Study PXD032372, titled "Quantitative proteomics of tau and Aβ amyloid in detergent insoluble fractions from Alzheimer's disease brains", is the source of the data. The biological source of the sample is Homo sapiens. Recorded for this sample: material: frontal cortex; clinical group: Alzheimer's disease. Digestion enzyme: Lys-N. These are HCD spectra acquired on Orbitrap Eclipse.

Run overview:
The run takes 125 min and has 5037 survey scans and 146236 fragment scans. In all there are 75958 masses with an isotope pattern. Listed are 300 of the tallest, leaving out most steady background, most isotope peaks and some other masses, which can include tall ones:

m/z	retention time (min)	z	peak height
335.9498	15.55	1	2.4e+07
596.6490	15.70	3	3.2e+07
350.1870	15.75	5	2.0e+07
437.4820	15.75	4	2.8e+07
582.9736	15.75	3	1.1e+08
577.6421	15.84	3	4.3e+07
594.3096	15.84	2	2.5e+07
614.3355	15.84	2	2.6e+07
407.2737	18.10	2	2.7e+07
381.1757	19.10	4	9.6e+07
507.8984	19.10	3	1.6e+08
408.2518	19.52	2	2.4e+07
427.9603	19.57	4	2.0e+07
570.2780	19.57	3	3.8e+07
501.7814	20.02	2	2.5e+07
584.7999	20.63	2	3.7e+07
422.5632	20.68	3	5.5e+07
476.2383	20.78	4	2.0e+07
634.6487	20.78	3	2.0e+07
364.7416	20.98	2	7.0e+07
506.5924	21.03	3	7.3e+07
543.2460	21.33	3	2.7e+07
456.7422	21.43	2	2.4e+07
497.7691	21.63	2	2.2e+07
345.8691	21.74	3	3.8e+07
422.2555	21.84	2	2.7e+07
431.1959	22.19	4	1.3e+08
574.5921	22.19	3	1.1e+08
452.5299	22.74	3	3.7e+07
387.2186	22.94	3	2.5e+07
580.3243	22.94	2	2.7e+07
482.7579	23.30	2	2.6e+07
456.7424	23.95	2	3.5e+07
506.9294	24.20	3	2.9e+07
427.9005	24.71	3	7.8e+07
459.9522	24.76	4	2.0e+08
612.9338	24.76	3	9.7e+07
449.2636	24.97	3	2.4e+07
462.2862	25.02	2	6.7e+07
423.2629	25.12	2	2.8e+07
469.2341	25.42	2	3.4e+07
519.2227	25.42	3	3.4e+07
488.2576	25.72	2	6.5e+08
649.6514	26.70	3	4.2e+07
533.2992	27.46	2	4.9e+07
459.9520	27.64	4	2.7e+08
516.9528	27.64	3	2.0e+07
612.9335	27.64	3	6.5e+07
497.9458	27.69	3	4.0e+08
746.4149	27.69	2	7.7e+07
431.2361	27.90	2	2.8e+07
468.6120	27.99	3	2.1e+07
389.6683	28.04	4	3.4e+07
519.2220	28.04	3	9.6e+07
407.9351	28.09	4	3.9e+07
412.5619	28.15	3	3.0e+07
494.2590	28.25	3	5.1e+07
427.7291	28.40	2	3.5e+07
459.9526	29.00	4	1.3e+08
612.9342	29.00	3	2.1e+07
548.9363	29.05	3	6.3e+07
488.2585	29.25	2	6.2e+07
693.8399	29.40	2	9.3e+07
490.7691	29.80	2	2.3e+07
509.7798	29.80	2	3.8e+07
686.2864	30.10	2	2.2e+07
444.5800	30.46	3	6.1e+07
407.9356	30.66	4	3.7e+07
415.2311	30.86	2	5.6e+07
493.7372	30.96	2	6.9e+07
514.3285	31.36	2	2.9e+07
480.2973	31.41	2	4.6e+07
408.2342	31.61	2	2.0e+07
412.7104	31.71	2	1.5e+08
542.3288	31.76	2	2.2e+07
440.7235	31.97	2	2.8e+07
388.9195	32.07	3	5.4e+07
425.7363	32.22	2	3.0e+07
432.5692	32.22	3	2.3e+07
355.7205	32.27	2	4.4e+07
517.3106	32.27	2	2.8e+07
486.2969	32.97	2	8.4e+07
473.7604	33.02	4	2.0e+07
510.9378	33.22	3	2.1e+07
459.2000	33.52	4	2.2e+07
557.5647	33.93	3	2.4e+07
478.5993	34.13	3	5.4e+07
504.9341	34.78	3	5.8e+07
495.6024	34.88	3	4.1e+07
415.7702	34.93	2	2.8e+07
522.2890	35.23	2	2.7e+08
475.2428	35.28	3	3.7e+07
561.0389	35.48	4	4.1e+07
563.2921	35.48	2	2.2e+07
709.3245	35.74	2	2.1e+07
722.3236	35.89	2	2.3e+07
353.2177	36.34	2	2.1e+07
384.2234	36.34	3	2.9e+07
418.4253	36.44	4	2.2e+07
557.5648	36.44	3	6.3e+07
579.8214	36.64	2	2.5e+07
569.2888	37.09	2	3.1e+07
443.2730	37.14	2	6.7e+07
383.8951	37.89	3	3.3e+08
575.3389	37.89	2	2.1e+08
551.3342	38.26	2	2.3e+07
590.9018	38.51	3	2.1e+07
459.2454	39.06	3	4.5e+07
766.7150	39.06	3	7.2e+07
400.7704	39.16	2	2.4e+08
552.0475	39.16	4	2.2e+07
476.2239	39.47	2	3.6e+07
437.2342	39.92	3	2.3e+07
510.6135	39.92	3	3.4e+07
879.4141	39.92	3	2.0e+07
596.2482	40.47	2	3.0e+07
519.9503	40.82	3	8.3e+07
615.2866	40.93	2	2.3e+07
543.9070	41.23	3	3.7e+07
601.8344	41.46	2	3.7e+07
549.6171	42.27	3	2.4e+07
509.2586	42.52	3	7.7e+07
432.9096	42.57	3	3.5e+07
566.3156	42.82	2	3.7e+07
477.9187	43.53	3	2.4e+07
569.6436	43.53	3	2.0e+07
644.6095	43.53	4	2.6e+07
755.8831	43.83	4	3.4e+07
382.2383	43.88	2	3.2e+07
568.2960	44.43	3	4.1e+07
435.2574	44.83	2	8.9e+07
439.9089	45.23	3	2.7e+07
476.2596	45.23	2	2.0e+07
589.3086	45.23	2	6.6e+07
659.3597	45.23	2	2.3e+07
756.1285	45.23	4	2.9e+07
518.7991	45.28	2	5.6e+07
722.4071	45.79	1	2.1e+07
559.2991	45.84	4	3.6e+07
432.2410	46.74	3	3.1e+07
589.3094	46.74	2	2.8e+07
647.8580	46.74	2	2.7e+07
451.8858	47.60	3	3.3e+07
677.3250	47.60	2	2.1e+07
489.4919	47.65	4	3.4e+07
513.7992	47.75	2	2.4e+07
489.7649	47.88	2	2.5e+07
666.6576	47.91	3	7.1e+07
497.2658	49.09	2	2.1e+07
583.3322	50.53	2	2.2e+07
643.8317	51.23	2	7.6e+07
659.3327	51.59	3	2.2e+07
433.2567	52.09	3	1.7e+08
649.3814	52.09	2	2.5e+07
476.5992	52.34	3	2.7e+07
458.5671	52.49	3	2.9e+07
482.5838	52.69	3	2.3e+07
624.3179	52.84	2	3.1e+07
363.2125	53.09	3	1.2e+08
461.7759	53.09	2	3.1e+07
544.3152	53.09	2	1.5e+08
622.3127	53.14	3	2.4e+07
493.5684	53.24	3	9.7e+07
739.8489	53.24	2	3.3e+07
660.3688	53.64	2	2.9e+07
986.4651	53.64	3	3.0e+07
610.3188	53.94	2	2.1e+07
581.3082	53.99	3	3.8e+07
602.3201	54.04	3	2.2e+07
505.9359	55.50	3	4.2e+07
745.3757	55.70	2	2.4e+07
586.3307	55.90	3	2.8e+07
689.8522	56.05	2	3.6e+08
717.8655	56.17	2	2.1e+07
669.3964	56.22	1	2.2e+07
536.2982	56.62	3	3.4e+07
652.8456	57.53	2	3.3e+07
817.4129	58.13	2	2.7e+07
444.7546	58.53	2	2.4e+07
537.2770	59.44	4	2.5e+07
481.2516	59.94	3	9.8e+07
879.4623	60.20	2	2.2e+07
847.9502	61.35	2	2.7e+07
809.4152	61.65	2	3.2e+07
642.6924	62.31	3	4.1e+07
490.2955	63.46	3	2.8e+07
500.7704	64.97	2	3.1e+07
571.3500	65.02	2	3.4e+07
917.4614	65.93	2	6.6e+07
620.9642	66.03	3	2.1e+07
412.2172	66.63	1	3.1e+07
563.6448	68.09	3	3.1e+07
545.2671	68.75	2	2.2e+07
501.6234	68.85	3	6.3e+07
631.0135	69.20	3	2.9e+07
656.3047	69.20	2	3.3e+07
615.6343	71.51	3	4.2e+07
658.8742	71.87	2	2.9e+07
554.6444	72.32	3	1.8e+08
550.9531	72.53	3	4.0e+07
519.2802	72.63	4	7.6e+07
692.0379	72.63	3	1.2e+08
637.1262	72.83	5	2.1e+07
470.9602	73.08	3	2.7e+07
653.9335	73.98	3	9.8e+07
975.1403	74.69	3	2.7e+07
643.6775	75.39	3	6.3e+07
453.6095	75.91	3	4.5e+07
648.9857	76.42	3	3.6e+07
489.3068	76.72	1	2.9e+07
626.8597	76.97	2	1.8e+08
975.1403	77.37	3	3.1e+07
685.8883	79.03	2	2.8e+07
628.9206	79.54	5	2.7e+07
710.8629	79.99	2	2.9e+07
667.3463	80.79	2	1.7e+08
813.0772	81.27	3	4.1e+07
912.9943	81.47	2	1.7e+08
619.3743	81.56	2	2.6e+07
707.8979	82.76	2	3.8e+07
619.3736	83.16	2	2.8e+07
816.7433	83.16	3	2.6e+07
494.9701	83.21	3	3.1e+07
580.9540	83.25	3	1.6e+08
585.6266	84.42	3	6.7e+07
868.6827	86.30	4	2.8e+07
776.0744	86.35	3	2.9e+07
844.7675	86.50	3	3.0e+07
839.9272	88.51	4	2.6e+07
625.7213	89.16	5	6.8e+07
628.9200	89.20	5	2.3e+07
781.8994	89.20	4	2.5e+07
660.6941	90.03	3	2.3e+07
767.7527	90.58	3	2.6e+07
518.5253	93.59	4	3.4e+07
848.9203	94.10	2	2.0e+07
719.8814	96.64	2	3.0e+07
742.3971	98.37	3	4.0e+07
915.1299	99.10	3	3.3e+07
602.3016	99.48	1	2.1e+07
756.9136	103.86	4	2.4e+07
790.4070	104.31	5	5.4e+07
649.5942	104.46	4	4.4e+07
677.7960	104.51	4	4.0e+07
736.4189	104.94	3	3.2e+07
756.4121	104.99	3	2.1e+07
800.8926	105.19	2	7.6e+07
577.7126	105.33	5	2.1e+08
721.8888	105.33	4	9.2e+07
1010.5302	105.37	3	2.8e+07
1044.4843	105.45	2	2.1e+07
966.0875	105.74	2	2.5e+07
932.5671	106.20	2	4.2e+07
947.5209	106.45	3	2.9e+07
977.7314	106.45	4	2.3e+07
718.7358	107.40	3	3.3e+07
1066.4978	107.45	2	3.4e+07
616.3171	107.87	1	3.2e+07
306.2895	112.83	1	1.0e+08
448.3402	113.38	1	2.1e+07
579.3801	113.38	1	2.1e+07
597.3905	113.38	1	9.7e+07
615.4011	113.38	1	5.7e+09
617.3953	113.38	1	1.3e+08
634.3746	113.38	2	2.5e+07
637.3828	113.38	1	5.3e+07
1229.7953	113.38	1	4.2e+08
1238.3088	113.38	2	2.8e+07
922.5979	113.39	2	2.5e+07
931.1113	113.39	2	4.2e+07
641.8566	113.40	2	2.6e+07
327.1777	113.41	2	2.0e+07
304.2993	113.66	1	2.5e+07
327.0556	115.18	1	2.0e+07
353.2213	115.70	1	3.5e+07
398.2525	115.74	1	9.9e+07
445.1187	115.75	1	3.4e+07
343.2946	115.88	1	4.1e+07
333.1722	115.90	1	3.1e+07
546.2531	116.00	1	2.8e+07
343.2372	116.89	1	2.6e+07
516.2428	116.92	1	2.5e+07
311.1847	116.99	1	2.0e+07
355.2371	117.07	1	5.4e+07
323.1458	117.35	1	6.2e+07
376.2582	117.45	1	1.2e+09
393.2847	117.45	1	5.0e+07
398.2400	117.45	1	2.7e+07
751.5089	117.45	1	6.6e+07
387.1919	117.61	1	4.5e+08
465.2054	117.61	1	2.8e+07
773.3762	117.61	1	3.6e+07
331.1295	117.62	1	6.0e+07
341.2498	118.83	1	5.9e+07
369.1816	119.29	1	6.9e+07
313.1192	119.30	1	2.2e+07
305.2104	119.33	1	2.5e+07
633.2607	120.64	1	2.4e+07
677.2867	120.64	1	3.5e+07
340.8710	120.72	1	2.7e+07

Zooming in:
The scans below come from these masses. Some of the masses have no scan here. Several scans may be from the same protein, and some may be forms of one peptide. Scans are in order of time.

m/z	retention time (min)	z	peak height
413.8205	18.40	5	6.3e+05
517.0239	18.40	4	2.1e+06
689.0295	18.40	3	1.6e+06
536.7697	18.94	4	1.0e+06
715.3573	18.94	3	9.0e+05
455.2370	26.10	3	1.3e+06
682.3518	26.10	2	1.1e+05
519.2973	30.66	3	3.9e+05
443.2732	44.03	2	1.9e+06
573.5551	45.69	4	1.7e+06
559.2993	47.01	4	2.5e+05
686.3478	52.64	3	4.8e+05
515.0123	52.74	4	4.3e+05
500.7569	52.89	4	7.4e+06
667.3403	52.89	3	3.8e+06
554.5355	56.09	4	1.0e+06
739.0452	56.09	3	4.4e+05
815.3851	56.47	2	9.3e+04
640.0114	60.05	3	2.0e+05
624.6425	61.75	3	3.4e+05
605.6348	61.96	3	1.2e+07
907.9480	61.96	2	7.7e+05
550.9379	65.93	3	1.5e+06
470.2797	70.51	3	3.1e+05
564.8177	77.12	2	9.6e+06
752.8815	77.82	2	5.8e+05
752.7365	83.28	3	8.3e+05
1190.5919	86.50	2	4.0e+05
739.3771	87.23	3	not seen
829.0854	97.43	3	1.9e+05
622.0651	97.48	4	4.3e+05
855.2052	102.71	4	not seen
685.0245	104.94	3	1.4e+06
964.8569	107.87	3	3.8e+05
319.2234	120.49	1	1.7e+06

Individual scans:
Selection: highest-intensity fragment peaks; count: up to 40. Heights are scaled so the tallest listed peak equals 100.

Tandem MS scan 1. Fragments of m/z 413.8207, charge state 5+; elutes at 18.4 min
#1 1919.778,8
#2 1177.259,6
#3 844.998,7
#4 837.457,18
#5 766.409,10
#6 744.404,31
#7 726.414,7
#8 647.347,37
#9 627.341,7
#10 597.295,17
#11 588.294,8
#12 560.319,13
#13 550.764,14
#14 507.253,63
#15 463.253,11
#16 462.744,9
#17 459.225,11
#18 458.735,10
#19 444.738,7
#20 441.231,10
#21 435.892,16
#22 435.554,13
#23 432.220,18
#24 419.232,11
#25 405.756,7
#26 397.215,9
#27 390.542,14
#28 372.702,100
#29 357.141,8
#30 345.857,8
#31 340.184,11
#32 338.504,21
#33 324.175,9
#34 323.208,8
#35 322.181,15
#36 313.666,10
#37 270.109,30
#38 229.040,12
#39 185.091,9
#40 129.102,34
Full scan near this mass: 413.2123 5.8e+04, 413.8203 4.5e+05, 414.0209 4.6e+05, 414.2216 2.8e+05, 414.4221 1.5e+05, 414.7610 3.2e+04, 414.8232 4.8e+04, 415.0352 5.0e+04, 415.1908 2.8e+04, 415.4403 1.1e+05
Interpreted peaks: 432.220 y4; 560.319 y5; 647.347 y6; 324.175 y6^2+; 744.404 y7; 372.702 y7^2+; 458.735 y9^2+; 507.253 y10^2+; 338.504 y10^3+; 550.764 y11^2+; 322.181 b6^2+; 837.457 b8; 419.232 b8^2+; 441.231 b13^3+; 185.091 b4-17^2+; 313.666 b6-17^2+; 270.109 PGD internal; 323.208 PPK internal; 357.141 SPGD internal
Proposed peptide: KAAN(deam)RTPPKSPGDPSKDRAA
Estimated probability: 85%
Other contenders: other (confidence 15%)
From: Tubulin polymerization-promoting protein (TPPP, O94811)

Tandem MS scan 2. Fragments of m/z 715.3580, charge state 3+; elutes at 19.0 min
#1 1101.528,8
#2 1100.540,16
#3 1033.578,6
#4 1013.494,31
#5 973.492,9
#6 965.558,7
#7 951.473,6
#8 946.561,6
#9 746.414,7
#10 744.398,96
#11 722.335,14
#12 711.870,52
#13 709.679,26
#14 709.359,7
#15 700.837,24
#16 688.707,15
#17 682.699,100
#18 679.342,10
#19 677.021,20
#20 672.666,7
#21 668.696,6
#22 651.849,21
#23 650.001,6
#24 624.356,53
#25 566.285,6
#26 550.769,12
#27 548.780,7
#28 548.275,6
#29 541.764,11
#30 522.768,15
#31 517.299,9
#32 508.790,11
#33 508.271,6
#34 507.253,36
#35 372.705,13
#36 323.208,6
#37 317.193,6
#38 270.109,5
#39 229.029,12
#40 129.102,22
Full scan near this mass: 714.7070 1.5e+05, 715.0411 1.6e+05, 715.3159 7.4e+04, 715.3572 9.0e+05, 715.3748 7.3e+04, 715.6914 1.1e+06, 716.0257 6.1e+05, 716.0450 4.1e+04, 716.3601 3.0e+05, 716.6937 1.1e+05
Relative to scan 1, this peptide measures about 78.99 Da heavier. Shared peaks include that scan's y7, y7^2+, y10^2+ and y11^2+.
Interpreted peaks: 317.193 y3; 744.398 y7; 372.705 y7^2+; 1013.494 y10; 507.253 y10^2+; 1100.540 y11; 550.769 y11^2+; 711.870 y14^2+; 722.335 b6; 522.768 b9^2+; 566.285 b10^2+; 700.837 b13^2+; 541.764 y11-18^2+; 624.356 b6-98; 946.561 b9-98; 1033.578 b10-98; 517.299 b10-98^2+; 651.849 b13-98^2+; 682.699 parent-98^3+; 709.359 parent-18^3+; 709.679 parent-17^3+; 270.109 PGD internal; 323.208 PPK internal
Proposed peptide: KAANRT(ph)PPKSPGDPSKDRAA
Estimated probability: 85%
Other contenders: other (confidence 15%)
From: Tubulin polymerization-promoting protein (TPPP, O94811)

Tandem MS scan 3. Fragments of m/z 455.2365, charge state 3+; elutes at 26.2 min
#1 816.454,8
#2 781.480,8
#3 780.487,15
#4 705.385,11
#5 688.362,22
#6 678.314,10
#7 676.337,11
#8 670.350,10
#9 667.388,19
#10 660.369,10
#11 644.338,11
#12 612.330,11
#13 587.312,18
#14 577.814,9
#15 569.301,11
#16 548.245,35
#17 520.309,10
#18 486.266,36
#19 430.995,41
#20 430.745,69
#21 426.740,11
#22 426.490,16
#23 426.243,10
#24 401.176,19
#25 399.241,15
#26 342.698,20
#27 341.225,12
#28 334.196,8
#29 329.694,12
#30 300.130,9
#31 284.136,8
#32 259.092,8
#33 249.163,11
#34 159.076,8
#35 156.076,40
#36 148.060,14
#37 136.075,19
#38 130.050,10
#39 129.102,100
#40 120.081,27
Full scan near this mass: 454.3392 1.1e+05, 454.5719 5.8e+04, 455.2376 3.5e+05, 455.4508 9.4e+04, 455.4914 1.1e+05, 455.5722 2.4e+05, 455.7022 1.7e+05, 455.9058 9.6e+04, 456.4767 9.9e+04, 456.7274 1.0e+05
Interpreted peaks: 156.076 y1; 300.130 y3; 401.176 y4; 548.245 y5; 676.337 y6; 486.266 b4; 587.312 b5; 688.362 b6; 816.454 b7; 569.301 b5-18; 670.350 b6-18; 660.369 a6; 120.081 immonium F
Proposed peptide: RLTDTTKFTGSH
Estimated probability: 99%
Other contenders: none found
From: Tubulin polymerization-promoting protein (TPPP, O94811)

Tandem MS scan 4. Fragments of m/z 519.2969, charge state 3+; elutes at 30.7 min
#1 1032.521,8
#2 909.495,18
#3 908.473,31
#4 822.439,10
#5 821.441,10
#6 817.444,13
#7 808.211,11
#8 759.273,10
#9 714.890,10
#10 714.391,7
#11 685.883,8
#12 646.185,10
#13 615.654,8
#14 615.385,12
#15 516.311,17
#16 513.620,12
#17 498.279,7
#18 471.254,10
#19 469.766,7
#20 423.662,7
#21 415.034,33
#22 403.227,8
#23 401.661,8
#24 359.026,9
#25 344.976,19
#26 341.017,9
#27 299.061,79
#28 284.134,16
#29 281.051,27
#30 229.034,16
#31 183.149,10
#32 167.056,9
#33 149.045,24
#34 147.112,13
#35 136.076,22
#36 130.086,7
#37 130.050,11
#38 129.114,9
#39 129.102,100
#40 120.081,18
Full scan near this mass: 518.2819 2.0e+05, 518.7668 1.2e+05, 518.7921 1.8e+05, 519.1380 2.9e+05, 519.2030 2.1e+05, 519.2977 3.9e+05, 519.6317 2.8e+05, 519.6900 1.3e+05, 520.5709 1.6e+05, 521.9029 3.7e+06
Interpreted peaks: 147.112 y1; 403.227 y4; 516.311 y5; 615.385 y6; 817.444 y8; 1032.521 y10; 685.883 y13^2+; 714.391 y14^2+; 471.254 b9^2+; 129.102 y1-18; 130.086 y1-17; 513.620 parent-17^3+; 714.890 y14^2+ 13C
Proposed peptide: KGPLKNTSDVINAAK
Estimated probability: 99%
Other contenders: none found
From: Catenin alpha-2 (CTNNA2, P26232)

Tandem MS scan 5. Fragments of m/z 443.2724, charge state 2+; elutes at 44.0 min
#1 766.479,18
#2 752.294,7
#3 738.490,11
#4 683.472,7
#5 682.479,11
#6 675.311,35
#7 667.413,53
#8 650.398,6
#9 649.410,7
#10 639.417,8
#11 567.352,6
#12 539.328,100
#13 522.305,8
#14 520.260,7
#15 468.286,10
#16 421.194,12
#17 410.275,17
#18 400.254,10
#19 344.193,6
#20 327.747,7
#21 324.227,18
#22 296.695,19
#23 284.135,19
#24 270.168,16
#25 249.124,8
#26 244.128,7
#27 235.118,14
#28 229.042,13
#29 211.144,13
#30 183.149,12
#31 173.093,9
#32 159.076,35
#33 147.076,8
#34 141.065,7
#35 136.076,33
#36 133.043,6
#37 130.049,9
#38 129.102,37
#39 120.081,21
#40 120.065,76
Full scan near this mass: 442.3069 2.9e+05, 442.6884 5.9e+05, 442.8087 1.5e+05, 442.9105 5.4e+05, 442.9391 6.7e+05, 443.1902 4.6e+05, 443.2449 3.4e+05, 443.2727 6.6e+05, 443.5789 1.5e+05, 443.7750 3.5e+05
Interpreted peaks: 120.065 y1; 410.275 b4; 667.413 b7; 766.479 b8; 296.695 b6-18^2+; 649.410 b7-18; 650.398 b7-17; 639.417 a7; 738.490 a8; 244.128 SGV internal; 324.227 PII internal; 567.352 PIISGV internal
Proposed peptide: KAPIISGVT
Estimated probability: 90%
Other contenders: none found
From: Tubulin polymerization-promoting protein (TPPP, O94811)

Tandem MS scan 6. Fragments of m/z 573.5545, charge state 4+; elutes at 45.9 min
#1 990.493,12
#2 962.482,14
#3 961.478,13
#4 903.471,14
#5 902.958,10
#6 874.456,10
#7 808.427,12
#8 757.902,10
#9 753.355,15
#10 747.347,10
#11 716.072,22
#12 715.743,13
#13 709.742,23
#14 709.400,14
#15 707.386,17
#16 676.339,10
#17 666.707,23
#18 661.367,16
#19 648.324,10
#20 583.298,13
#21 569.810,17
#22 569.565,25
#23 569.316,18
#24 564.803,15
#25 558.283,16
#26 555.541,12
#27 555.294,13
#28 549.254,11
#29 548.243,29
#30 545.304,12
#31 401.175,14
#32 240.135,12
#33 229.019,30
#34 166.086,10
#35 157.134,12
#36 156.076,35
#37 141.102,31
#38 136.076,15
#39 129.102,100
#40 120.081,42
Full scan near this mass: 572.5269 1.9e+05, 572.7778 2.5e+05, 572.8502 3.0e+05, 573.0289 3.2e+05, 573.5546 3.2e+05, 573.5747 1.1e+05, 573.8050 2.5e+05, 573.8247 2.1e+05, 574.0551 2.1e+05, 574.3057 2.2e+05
Interpreted peaks: none made
Proposed peptide: unidentified

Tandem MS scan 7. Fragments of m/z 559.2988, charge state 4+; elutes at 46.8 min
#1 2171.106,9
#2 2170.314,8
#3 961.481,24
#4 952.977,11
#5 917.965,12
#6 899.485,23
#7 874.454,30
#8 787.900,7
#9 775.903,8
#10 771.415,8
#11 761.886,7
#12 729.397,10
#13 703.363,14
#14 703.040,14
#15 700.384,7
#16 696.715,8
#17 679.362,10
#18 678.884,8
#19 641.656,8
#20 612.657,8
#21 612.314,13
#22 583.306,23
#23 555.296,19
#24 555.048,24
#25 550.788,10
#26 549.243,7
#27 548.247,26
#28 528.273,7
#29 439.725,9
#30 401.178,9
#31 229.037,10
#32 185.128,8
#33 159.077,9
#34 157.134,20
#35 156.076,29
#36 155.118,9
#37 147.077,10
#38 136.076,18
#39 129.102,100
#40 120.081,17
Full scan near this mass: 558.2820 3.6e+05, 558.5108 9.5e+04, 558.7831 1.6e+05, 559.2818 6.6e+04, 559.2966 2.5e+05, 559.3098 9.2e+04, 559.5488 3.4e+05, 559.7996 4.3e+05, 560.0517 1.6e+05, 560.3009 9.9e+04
Against scan 3, this peptide measures about 870.48 Da heavier. Shared peaks include that scan's y1, y4 and y5.
Interpreted peaks: 156.076 y1; 401.178 y4; 548.247 y5; 439.725 y8^2+; 874.454 y16^2+; 583.306 y16^3+; 917.965 y17^2+; 612.314 y17^3+; 961.481 y18^2+; 678.884 b13^2+; 729.397 b14^2+; 952.977 y18-17^2+; 771.415 b15-17^2+; 555.048 parent-17^4+; 157.134 AI-28 internal; 159.077 TG internal; 185.128 AI internal; 120.081 immonium F; 555.296 parent-17^4+ 13C
Proposed peptide: KAISSPTVSRLTDTTKFTGSH
Estimated probability: 90%
Other contenders: none found
From: Tubulin polymerization-promoting protein (TPPP, O94811)

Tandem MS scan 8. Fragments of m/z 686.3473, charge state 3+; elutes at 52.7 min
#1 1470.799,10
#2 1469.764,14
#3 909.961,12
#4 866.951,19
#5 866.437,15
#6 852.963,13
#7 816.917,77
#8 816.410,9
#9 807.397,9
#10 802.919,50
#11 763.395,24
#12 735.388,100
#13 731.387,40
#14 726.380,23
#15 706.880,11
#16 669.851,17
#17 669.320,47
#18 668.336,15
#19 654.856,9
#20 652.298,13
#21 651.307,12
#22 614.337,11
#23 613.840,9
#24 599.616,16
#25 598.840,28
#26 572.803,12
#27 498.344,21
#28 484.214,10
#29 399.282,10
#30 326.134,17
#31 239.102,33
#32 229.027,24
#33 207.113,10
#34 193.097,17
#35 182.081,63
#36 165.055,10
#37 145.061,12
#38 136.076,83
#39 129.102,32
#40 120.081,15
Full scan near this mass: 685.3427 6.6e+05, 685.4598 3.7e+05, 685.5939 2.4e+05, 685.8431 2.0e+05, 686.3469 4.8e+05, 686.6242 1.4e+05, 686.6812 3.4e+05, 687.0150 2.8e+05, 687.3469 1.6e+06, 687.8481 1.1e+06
Interpreted peaks: 182.081 y1; 239.102 y2; 326.134 y3; 598.840 b12^2+; 706.880 b14^2+; 1469.764 b15; 735.388 b15^2+; 816.917 b16^2+; 909.961 b18^2+; 654.856 b13-17^2+; 726.380 b15-18^2+; 145.061 SG internal; 136.076 immonium Y
Proposed peptide: GKGKAGRVDLVDESGYVSGY
Estimated probability: 35%
Other contenders: KGKAGRVD(cam)LVDESGYVSGY (confidence 15%); KGKAGRVDLVD(cam)ESGYVSGY (confidence 15%); KGK(cam)AGRVDLVDESGYVSGY (confidence 15%); other (confidence 20%)

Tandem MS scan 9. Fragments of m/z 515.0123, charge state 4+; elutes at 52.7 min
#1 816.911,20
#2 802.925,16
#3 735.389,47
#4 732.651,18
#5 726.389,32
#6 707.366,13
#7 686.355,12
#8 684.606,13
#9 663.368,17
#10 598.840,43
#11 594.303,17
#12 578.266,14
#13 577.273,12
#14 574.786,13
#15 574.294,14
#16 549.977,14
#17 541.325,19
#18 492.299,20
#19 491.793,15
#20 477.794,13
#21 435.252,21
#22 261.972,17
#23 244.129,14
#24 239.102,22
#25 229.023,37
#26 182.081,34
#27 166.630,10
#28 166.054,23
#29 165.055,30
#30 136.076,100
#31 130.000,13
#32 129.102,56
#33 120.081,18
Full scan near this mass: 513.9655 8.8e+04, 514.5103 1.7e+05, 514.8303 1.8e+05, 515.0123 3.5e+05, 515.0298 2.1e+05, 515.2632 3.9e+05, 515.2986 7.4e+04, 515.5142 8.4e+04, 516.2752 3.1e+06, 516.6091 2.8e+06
Interpreted peaks: 182.081 y1; 239.102 y2; 435.252 b9^2+; 491.793 b10^2+; 541.325 b11^2+; 598.840 b12^2+; 663.368 b13^2+; 735.389 b15^2+; 816.911 b16^2+; 726.389 b15-18^2+; 244.129 VSG internal; 136.076 immonium Y
Proposed peptide: GKGKAGRVDLVDESGYVSGY
Estimated probability: 30%
Other contenders: KGKAGRVD(cam)LVDESGYVSGY (confidence 25%); KGK(cam)AGRVDLVDESGYVSGY (confidence 25%); other (confidence 20%)

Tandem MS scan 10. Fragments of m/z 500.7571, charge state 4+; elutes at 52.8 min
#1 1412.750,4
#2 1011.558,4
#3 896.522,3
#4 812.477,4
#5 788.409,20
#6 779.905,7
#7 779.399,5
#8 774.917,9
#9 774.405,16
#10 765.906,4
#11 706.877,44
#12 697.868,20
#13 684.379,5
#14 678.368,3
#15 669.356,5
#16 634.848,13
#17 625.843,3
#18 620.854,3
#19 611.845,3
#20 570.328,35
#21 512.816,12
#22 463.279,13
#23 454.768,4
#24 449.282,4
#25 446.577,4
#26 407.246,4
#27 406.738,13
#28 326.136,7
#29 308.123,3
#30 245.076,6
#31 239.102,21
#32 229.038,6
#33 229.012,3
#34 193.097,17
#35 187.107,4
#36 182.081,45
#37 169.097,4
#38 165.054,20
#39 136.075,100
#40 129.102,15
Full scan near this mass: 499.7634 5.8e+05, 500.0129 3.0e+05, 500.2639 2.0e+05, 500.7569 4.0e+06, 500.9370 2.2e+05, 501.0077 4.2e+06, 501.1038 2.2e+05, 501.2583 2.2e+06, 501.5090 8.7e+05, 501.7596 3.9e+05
Interpreted peaks: 182.081 y1; 239.102 y2; 326.136 y3; 812.477 b8; 406.738 b8^2+; 463.279 b9^2+; 512.816 b10^2+; 570.328 b11^2+; 634.848 b12^2+; 678.368 b13^2+; 1412.750 b14; 706.877 b14^2+; 788.409 b15^2+; 308.123 y3-18; 169.097 b2-17; 454.768 b9-17^2+; 625.843 b12-18^2+; 669.356 b13-18^2+; 697.868 b14-18^2+; 779.399 b15-18^2+; 779.905 b15-17^2+; 187.107 VS internal; 245.076 DE internal; 136.075 immonium Y
Proposed peptide: KGKAGRVDLVDESGYVSGY
Estimated probability: 99%
Other contenders: none found
From: Tubulin polymerization-promoting protein (TPPP, O94811)

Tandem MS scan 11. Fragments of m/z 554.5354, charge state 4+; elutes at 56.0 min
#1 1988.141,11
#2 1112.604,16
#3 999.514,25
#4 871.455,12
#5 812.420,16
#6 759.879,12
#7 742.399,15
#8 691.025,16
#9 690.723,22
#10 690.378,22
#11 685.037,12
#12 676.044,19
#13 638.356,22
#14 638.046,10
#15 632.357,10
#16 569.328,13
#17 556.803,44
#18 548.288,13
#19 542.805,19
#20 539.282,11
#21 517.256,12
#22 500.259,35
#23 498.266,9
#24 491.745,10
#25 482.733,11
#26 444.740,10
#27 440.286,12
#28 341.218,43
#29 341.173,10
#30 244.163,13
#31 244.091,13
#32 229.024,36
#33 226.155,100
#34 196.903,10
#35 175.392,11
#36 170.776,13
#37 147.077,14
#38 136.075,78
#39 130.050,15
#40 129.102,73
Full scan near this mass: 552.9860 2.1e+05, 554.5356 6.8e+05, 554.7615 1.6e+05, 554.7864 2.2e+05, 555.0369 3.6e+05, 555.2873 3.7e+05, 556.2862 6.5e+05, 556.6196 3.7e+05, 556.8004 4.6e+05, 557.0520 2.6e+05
Interpreted peaks: 244.163 y2; 341.218 y3; 440.286 y4; 569.328 y5; 812.420 y7; 129.102 b2^2+; 742.399 b6; 871.455 b7; 999.514 b8; 500.259 b8^2+; 1112.604 b9; 556.803 b9^2+; 759.879 b12^2+; 226.155 y2-18; 491.745 b8-17^2+; 548.288 b9-17^2+; 244.091 NE internal; 136.075 immonium Y
Proposed peptide: KKNEELEQLYQDQEVPKP
Estimated probability: 99%
Other contenders: none found
From: Pyridoxine-5'-phosphate oxidase (PNPO, Q9NVS9)

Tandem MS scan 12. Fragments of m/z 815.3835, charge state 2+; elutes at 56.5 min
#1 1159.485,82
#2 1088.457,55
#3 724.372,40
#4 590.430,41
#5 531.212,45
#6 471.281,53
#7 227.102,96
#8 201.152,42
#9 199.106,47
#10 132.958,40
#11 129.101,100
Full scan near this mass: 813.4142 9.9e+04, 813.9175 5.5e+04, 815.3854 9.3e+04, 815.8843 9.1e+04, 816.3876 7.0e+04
Interpreted peaks: 471.281 y4; 1088.457 b9; 1159.485 b10
Proposed peptide: KNQDEESQEAPELL
Estimated probability: 60%
Other contenders: other (confidence 40%)
From: ATP-binding cassette sub-family F member 1 (ABCF1, Q8NE71), if the peptide is right

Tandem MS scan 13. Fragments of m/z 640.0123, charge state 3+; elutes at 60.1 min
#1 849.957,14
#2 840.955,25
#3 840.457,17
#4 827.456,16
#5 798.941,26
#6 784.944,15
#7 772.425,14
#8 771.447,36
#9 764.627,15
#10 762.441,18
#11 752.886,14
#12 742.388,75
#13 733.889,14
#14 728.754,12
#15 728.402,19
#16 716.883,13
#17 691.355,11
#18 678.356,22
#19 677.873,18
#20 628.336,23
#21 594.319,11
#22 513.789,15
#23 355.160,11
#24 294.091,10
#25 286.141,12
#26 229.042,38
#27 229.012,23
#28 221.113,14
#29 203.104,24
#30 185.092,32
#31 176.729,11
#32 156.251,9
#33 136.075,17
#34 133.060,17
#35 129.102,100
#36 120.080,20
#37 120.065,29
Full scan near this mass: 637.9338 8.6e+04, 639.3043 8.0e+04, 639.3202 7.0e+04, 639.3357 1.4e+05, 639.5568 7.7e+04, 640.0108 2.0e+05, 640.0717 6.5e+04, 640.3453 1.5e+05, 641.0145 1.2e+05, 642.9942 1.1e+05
Interpreted peaks: 120.065 y1; 221.113 y2; 677.873 b12^2+; 742.388 b13^2+; 798.941 b14^2+; 203.104 y2-18; 733.889 b13-17^2+; 840.457 b15-18^2+; 840.955 b15-17^2+
Proposed peptide: KLASQNISRLQDELTTT
Estimated probability: 90%
Other contenders: none found
From: Protein phosphatase 1 regulatory subunit 21 (PPP1R21, Q6ZMI0)

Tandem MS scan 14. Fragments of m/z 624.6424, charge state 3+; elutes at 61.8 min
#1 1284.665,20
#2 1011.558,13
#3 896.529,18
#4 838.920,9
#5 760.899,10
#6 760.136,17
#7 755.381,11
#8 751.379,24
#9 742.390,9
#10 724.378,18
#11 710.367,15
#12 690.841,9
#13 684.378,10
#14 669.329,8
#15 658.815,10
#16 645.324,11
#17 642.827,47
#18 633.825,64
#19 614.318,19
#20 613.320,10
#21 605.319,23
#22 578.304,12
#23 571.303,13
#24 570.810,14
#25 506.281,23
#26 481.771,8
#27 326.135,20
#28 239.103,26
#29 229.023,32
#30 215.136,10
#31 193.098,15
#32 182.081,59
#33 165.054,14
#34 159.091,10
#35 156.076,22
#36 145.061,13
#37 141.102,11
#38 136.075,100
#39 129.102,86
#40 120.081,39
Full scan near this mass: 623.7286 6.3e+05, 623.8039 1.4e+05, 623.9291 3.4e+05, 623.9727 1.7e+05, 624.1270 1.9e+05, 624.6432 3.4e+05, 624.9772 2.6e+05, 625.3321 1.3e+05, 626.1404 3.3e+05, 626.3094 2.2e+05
Interpreted peaks: 182.081 y1; 239.103 y2; 326.135 y3; 684.378 b6; 896.529 b8; 1011.558 b9; 506.281 b9^2+; 570.810 b10^2+; 614.318 b11^2+; 1284.665 b12; 642.827 b12^2+; 120.081 b3-18^2+; 605.319 b11-18^2+; 633.825 b12-18^2+; 145.061 SG internal; 136.075 immonium Y
Proposed peptide: KAGRVD(cam)LVDESGYVSGY
Estimated probability: 35%
Other contenders: GKAGRVDLVDESGYVSGY (confidence 35%); other (confidence 30%)
From: Tubulin polymerization-promoting protein (TPPP, O94811), if the peptide is right

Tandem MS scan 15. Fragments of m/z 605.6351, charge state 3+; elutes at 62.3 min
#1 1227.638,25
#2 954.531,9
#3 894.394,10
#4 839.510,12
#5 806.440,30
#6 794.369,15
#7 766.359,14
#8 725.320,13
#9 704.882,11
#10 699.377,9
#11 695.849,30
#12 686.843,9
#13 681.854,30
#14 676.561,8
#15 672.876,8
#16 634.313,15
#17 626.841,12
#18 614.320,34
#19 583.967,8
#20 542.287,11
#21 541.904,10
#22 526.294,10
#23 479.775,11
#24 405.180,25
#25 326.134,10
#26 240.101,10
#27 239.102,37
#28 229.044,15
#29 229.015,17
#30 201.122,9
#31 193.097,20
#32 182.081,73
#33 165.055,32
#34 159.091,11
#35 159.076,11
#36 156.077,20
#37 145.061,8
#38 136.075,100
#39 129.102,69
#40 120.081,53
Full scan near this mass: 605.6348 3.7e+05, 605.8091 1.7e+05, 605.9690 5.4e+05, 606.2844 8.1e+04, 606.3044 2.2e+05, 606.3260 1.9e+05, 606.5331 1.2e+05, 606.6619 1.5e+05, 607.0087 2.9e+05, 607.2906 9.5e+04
Compared with scan 10, the neutral mass is about 185.12 Da lighter. Shared peaks include scan 10's y1, y2 and y3. Shifted by that mass, divided by the ion's charge: scan 10's b12^2+ to 542.287 (b10^2+ here), b14 to 1227.638 (b12 here), b14^2+ to 614.320 (b12^2+ here), b15^2+ to 695.849 (b13^2+ here).
Interpreted peaks: 182.081 y1; 239.102 y2; 326.134 y3; 839.510 b8; 954.531 b9; 542.287 b10^2+; 1227.638 b12; 614.320 b12^2+; 695.849 b13^2+; 120.081 b3-18^2+; 686.843 b13-18^2+; 145.061 SG internal; 136.075 immonium Y
Proposed peptide: KAGRVDLVDESGYVSGY
Estimated probability: 99%
Other contenders: none found
From: Tubulin polymerization-promoting protein (TPPP, O94811)

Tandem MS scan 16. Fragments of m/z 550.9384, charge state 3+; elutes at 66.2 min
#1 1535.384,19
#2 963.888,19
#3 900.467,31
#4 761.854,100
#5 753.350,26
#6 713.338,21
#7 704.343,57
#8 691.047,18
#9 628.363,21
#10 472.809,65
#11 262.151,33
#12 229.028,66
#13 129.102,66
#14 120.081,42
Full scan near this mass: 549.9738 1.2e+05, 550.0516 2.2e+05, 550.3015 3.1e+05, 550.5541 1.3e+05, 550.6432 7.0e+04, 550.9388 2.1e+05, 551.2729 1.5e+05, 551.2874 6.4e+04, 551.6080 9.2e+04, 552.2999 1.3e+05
Interpreted peaks: 262.151 y2; 753.350 y6; 704.343 y11^2+; 761.854 y12^2+; 120.081 immonium F
Proposed peptide: KDGFRFFTNFESR
Estimated probability: 90%
Other contenders: none found
From: Pyridoxine-5'-phosphate oxidase (PNPO, Q9NVS9)

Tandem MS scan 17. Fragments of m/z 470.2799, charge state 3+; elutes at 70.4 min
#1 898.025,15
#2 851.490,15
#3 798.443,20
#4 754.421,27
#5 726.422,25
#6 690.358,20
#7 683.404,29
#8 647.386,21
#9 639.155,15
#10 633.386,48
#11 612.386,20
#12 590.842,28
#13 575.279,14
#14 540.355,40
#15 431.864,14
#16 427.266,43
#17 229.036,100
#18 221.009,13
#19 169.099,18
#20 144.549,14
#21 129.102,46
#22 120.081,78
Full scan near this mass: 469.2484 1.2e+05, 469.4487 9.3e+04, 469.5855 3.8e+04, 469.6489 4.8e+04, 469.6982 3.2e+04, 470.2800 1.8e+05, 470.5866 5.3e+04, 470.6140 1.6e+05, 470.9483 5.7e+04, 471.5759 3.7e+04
Interpreted peaks: 612.386 y6; 798.443 y8; 427.266 b5; 540.355 b6; 726.422 b8; 590.842 b13^2+; 647.386 b14^2+; 851.490 y9-18; 169.099 b2-17; 120.081 b3-18^2+
Proposed peptide: KGAVAIADAIRGGLP
Estimated probability: 99%
Other contenders: none found
From: Ran GTPase-activating protein 1 (RANGAP1, P46060)

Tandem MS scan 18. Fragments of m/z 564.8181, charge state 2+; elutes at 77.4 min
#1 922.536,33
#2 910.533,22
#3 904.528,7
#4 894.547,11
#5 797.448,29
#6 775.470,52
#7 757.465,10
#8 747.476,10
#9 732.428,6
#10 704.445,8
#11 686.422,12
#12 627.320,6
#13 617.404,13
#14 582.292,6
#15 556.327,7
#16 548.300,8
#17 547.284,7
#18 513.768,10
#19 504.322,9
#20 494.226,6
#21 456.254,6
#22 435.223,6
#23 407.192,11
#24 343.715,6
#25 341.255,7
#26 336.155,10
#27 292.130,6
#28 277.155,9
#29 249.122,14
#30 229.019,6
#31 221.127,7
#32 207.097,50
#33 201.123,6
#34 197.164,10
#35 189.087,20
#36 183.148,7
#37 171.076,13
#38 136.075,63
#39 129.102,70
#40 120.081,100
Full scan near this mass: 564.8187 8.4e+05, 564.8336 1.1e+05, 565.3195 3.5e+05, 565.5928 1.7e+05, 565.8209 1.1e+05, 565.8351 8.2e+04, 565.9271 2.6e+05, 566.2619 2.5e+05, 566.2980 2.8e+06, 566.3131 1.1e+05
Interpreted peaks: 207.097 y2; 341.255 b3; 504.322 b4; 617.404 b5; 704.445 b6; 775.470 b7; 922.536 b8; 189.087 y2-18; 336.155 y3-18; 407.192 y4-18; 494.226 y5-18; 686.422 b6-18; 343.715 b6-18^2+; 757.465 b7-18; 904.528 b8-18; 747.476 a7; 894.547 a8; 201.123 LS internal; 221.127 FT-28 internal; 249.122 FT internal; 277.155 LY internal; 435.223 YLSA internal; 120.081 immonium F; 136.075 immonium Y
Proposed peptide: KVLYLSAFTS
Estimated probability: 99%
Other contenders: none found
From: Thy-1 membrane glycoprotein (THY1, P04216)

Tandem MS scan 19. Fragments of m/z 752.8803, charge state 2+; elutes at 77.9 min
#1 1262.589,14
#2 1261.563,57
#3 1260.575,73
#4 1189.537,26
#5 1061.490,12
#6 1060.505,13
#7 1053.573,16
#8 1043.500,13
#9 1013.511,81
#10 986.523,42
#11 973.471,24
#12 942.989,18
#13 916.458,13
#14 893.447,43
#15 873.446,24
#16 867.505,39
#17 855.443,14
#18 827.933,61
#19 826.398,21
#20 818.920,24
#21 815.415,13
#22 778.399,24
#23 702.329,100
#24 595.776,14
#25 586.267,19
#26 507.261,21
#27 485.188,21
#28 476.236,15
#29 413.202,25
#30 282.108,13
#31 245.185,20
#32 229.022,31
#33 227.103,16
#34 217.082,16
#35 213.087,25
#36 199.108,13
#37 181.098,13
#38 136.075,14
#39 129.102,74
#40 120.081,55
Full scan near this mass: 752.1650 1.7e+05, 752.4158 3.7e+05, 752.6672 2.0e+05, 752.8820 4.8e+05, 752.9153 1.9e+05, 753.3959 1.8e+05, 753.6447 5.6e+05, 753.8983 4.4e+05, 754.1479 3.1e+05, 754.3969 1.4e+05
Interpreted peaks: 245.185 y2; 826.398 b8; 973.471 b9; 1060.505 b10; 1189.537 b11; 1260.575 b12; 586.267 b11-18^2+; 120.081 immonium F
Proposed peptide: KPAPDETSFSEALL
Estimated probability: 90%
Other contenders: none found
From: Interleukin enhancer-binding factor 2 (ILF2, Q12905)
Another precursor seems to contribute: KRVATPVDWKDGDSVMVLPTIPEEEAK/4 at m/z 753.40, with 476.236 y4; 702.329 y6; 815.415 y7; 867.505 b8; 1013.511 y9

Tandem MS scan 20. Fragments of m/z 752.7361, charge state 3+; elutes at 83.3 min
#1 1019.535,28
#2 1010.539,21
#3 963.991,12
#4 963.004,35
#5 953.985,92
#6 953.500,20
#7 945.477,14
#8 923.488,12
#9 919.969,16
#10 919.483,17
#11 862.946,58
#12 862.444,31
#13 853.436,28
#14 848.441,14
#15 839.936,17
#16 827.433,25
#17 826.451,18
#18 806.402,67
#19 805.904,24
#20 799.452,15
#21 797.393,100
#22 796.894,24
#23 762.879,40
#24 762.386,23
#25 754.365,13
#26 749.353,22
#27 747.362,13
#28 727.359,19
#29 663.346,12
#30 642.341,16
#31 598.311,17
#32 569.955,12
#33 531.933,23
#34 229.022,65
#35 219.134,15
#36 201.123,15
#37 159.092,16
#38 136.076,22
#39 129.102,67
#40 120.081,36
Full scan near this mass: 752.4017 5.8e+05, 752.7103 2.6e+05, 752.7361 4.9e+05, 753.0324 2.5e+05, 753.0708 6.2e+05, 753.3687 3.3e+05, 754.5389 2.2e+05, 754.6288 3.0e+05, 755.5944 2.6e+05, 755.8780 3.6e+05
Interpreted peaks: 219.134 y2; 642.341 b5; 826.451 b7; 923.488 b8; 598.311 b11^2+; 727.359 b13^2+; 762.879 b14^2+; 806.402 b15^2+; 862.946 b16^2+; 919.483 b17^2+; 963.004 b18^2+; 1019.535 b19^2+; 201.123 y2-18; 754.365 b14-17^2+; 797.393 b15-18^2+; 953.985 b18-18^2+; 1010.539 b19-18^2+
Proposed peptide: KRNQDLAPNSAEQ(deam)ASILSLVT
Estimated probability: 40%
Other contenders: KRNQDLAPN(deam)SAEQASILSLVT (confidence 35%); KRN(deam)QDLAPNSAEQASILSLVT (confidence 10%); other (confidence 15%)
From: Interleukin enhancer-binding factor 2 (ILF2, Q12905)

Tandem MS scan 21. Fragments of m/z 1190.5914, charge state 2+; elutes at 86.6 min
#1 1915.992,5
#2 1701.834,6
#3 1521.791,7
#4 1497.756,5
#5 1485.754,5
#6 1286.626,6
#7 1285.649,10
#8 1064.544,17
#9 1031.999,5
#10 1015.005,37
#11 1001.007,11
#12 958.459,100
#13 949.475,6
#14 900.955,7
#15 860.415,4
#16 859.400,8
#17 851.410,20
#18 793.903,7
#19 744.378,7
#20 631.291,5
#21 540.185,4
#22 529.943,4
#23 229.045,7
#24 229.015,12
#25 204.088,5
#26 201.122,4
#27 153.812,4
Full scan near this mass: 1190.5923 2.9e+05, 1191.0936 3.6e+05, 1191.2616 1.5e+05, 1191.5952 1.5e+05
Interpreted peaks: 1521.791 y14; 631.291 b5; 744.378 b6; 859.400 b7; 1285.649 b11; 1485.754 b13; 793.903 b14^2+; 1701.834 b15; 851.410 b15^2+; 900.955 b16^2+; 958.459 b17^2+; 1015.005 b18^2+; 1064.544 b19^2+; 949.475 b17-18^2+; 201.122 VT internal
Proposed peptide: KDC(cam)QVIDGRNVTVTDVDIVFS
Estimated probability: 99%
Other contenders: none found
From: Tubulin polymerization-promoting protein (TPPP, O94811)

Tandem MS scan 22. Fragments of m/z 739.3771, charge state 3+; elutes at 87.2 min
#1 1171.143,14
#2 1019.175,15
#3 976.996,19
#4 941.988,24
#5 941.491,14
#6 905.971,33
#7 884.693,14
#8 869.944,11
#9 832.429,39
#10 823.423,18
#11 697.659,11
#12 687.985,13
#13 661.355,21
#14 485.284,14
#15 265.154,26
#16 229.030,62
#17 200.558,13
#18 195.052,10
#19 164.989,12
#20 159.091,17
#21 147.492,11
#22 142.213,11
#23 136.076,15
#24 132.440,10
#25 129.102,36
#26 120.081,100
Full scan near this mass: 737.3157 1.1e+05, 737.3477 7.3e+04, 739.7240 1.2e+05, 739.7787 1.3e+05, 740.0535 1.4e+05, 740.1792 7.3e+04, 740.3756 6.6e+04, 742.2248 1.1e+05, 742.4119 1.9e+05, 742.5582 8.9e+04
Interpreted peaks: none made
Proposed peptide: unidentified

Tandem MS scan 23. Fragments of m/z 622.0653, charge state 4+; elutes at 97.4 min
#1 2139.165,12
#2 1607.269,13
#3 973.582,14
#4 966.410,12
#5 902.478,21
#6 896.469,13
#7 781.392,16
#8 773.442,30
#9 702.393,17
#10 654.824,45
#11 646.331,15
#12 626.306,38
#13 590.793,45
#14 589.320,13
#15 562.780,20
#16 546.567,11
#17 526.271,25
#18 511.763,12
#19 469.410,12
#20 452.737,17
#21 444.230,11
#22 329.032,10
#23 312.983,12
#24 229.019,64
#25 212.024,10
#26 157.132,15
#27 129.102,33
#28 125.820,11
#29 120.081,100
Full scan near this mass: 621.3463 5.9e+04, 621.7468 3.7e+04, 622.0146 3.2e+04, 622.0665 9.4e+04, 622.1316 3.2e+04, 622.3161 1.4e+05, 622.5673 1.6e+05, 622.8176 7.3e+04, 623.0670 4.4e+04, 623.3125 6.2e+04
Interpreted peaks: 589.320 y5; 773.442 y7; 902.478 y8; 452.737 b8^2+; 526.271 b9^2+; 590.793 b10^2+; 654.824 b11^2+; 129.102 y1-18; 120.081 immonium F
Proposed peptide: GKSC(cam)RTITFEQFQEALEELAK
Estimated probability: 90%
Other contenders: none found

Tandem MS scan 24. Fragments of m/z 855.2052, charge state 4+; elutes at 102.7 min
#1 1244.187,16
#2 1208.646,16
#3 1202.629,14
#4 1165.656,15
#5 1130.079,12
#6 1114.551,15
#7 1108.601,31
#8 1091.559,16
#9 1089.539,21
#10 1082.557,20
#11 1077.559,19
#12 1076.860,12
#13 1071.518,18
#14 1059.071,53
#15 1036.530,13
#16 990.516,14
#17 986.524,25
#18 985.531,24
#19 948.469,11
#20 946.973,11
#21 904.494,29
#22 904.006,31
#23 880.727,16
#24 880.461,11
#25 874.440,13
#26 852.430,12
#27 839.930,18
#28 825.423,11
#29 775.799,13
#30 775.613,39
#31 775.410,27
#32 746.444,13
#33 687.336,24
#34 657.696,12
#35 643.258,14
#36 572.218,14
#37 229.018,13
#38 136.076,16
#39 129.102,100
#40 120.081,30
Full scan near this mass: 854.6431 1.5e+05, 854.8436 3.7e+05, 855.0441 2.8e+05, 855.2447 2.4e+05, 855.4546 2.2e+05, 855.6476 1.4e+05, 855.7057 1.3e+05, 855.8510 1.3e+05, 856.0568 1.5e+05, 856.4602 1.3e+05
Interpreted peaks: 746.444 y13^2+; 904.006 y15^2+; 985.531 y16^2+; 1059.071 y17^2+; 1108.601 y18^2+; 1208.646 y20^2+; 1244.187 y21^2+; 687.336 b6; 1089.539 b10; 1202.629 b11; 129.102 y1-18; 1071.518 b10-18; 120.081 immonium F; 136.076 immonium Y
Proposed peptide: KELDSNPFASLVFYWEPLNRQVRVEGPVK
Estimated probability: 90%
Other contenders: none found
From: Pyridoxine-5'-phosphate oxidase (PNPO, Q9NVS9)

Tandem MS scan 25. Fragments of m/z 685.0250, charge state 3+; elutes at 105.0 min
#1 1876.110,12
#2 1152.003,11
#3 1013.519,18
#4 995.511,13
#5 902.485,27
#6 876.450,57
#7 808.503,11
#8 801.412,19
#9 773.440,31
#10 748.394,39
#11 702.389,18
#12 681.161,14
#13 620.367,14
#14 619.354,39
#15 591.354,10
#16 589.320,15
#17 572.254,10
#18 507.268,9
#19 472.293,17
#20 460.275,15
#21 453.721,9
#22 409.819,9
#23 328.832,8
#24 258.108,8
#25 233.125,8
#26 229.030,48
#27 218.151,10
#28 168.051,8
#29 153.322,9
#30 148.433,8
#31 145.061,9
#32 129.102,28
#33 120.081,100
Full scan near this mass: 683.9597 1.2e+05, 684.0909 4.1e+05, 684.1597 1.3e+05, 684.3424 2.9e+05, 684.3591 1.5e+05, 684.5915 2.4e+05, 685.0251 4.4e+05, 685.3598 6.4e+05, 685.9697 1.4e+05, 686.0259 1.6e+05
Relative to scan 23, the neutral mass is about 432.18 Da lighter. The peaks in common include scan 23's y5, y7 and y8.
Interpreted peaks: 218.151 y2; 460.275 y4; 589.320 y5; 773.440 y7; 902.485 y8; 472.293 b4; 619.354 b5; 748.394 b6; 876.450 b7; 129.102 y1-18; 1013.519 y9-17; 507.268 y9-17^2+; 258.108 EQ internal; 120.081 immonium F
Proposed peptide: RTITFEQFQEALEELAK
Estimated probability: 99%
Other contenders: none found
From: Tubulin polymerization-promoting protein (TPPP, O94811)

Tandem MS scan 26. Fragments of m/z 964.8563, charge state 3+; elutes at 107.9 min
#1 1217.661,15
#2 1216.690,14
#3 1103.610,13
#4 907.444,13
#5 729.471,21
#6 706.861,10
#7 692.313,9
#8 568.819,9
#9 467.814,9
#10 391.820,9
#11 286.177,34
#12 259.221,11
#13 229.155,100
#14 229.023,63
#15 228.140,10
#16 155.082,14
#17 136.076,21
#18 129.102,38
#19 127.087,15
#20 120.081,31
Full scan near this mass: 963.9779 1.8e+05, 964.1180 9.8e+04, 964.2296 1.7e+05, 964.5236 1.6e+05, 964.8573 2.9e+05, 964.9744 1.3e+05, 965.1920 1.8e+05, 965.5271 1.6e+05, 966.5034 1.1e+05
Interpreted peaks: 229.155 y2; 286.177 y3; 729.471 b7; 1103.610 b10; 1216.690 b11; 127.087 GP-28 internal; 155.082 GP internal; 120.081 immonium F; 136.076 immonium Y
Proposed peptide: KLFIGGLPNYLNDDQVKELLTSFGPL picked at isotope +1
Estimated probability: 60%
Other contenders: other (confidence 40%)
From: Splicing factor U2AF 65 kDa subunit (U2AF2, P26368), if the peptide is right

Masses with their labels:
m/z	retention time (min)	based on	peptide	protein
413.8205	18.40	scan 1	KAAN(deam)RTPPKSPGDPSKDRAA	TPPP
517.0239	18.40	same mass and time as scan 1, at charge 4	KAAN(deam)RTPPKSPGDPSKDRAA	TPPP
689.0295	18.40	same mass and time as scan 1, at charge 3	KAAN(deam)RTPPKSPGDPSKDRAA	TPPP
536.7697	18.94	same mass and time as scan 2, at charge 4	KAANRT(ph)PPKSPGDPSKDRAA	TPPP
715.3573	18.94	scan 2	KAANRT(ph)PPKSPGDPSKDRAA	TPPP
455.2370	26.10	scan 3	RLTDTTKFTGSH	TPPP
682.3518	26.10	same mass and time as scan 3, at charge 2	RLTDTTKFTGSH	TPPP
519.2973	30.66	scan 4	KGPLKNTSDVINAAK	CTNNA2
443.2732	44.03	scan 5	KAPIISGVT	TPPP
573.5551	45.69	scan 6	unlabelled	-
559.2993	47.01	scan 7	KAISSPTVSRLTDTTKFTGSH	TPPP
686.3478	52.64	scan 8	GKGKAGRVDLVDESGYVSGY (only a guess)	-
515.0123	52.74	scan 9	GKGKAGRVDLVDESGYVSGY (only a guess)	-
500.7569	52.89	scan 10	KGKAGRVDLVDESGYVSGY	TPPP
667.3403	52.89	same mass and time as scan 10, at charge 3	KGKAGRVDLVDESGYVSGY	TPPP
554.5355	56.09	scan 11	KKNEELEQLYQDQEVPKP	PNPO
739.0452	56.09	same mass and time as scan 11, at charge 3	KKNEELEQLYQDQEVPKP	PNPO
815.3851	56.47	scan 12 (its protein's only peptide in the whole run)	KNQDEESQEAPELL (uncertain)	ABCF1, if the peptide is right (rests on one peptide)
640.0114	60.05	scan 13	KLASQNISRLQDELTTT	PPP1R21
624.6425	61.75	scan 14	KAGRVD(cam)LVDESGYVSGY (only a guess)	TPPP, if the peptide is right
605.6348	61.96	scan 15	KAGRVDLVDESGYVSGY	TPPP
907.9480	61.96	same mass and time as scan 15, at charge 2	KAGRVDLVDESGYVSGY	TPPP
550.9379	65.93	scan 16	KDGFRFFTNFESR	PNPO
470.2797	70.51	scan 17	KGAVAIADAIRGGLP	RANGAP1
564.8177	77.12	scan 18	KVLYLSAFTS	THY1
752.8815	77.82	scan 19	KPAPDETSFSEALL	ILF2
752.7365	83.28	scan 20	KRNQDLAPNSAEQ(deam)ASILSLVT (site uncertain)	ILF2
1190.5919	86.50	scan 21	KDC(cam)QVIDGRNVTVTDVDIVFS	TPPP
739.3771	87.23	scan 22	unlabelled	-
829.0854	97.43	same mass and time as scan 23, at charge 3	GKSC(cam)RTITFEQFQEALEELAK	-
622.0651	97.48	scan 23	GKSC(cam)RTITFEQFQEALEELAK	-
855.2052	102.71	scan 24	KELDSNPFASLVFYWEPLNRQVRVEGPVK	PNPO
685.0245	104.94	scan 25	RTITFEQFQEALEELAK	TPPP
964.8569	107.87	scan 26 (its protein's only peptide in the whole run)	KLFIGGLPNYLNDDQVKELLTSFGPL picked at isotope +1 (uncertain)	U2AF2, if the peptide is right (rests on one peptide)
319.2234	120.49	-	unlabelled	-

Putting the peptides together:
- Scans 1, 2, 3, 5, 7, 10, 15, 21 and 25: 8 peptides of Tubulin polymerization-promoting protein (TPPP, O94811). These scans cover residues 9-28, 81-101, 109-125, 147-176 and 187-205 of its 219 residues. Scan 14 may belong here too.
- Scans 11, 16 and 24: 3 peptides of Pyridoxine-5'-phosphate oxidase (PNPO, Q9NVS9). These scans cover residues 104-116, 119-147 and 186-203 of its 261 residues.
- Scans 19 and 20: 2 peptides of Interleukin enhancer-binding factor 2 (ILF2, Q12905). These scans cover residues 45-79 of its 390 residues.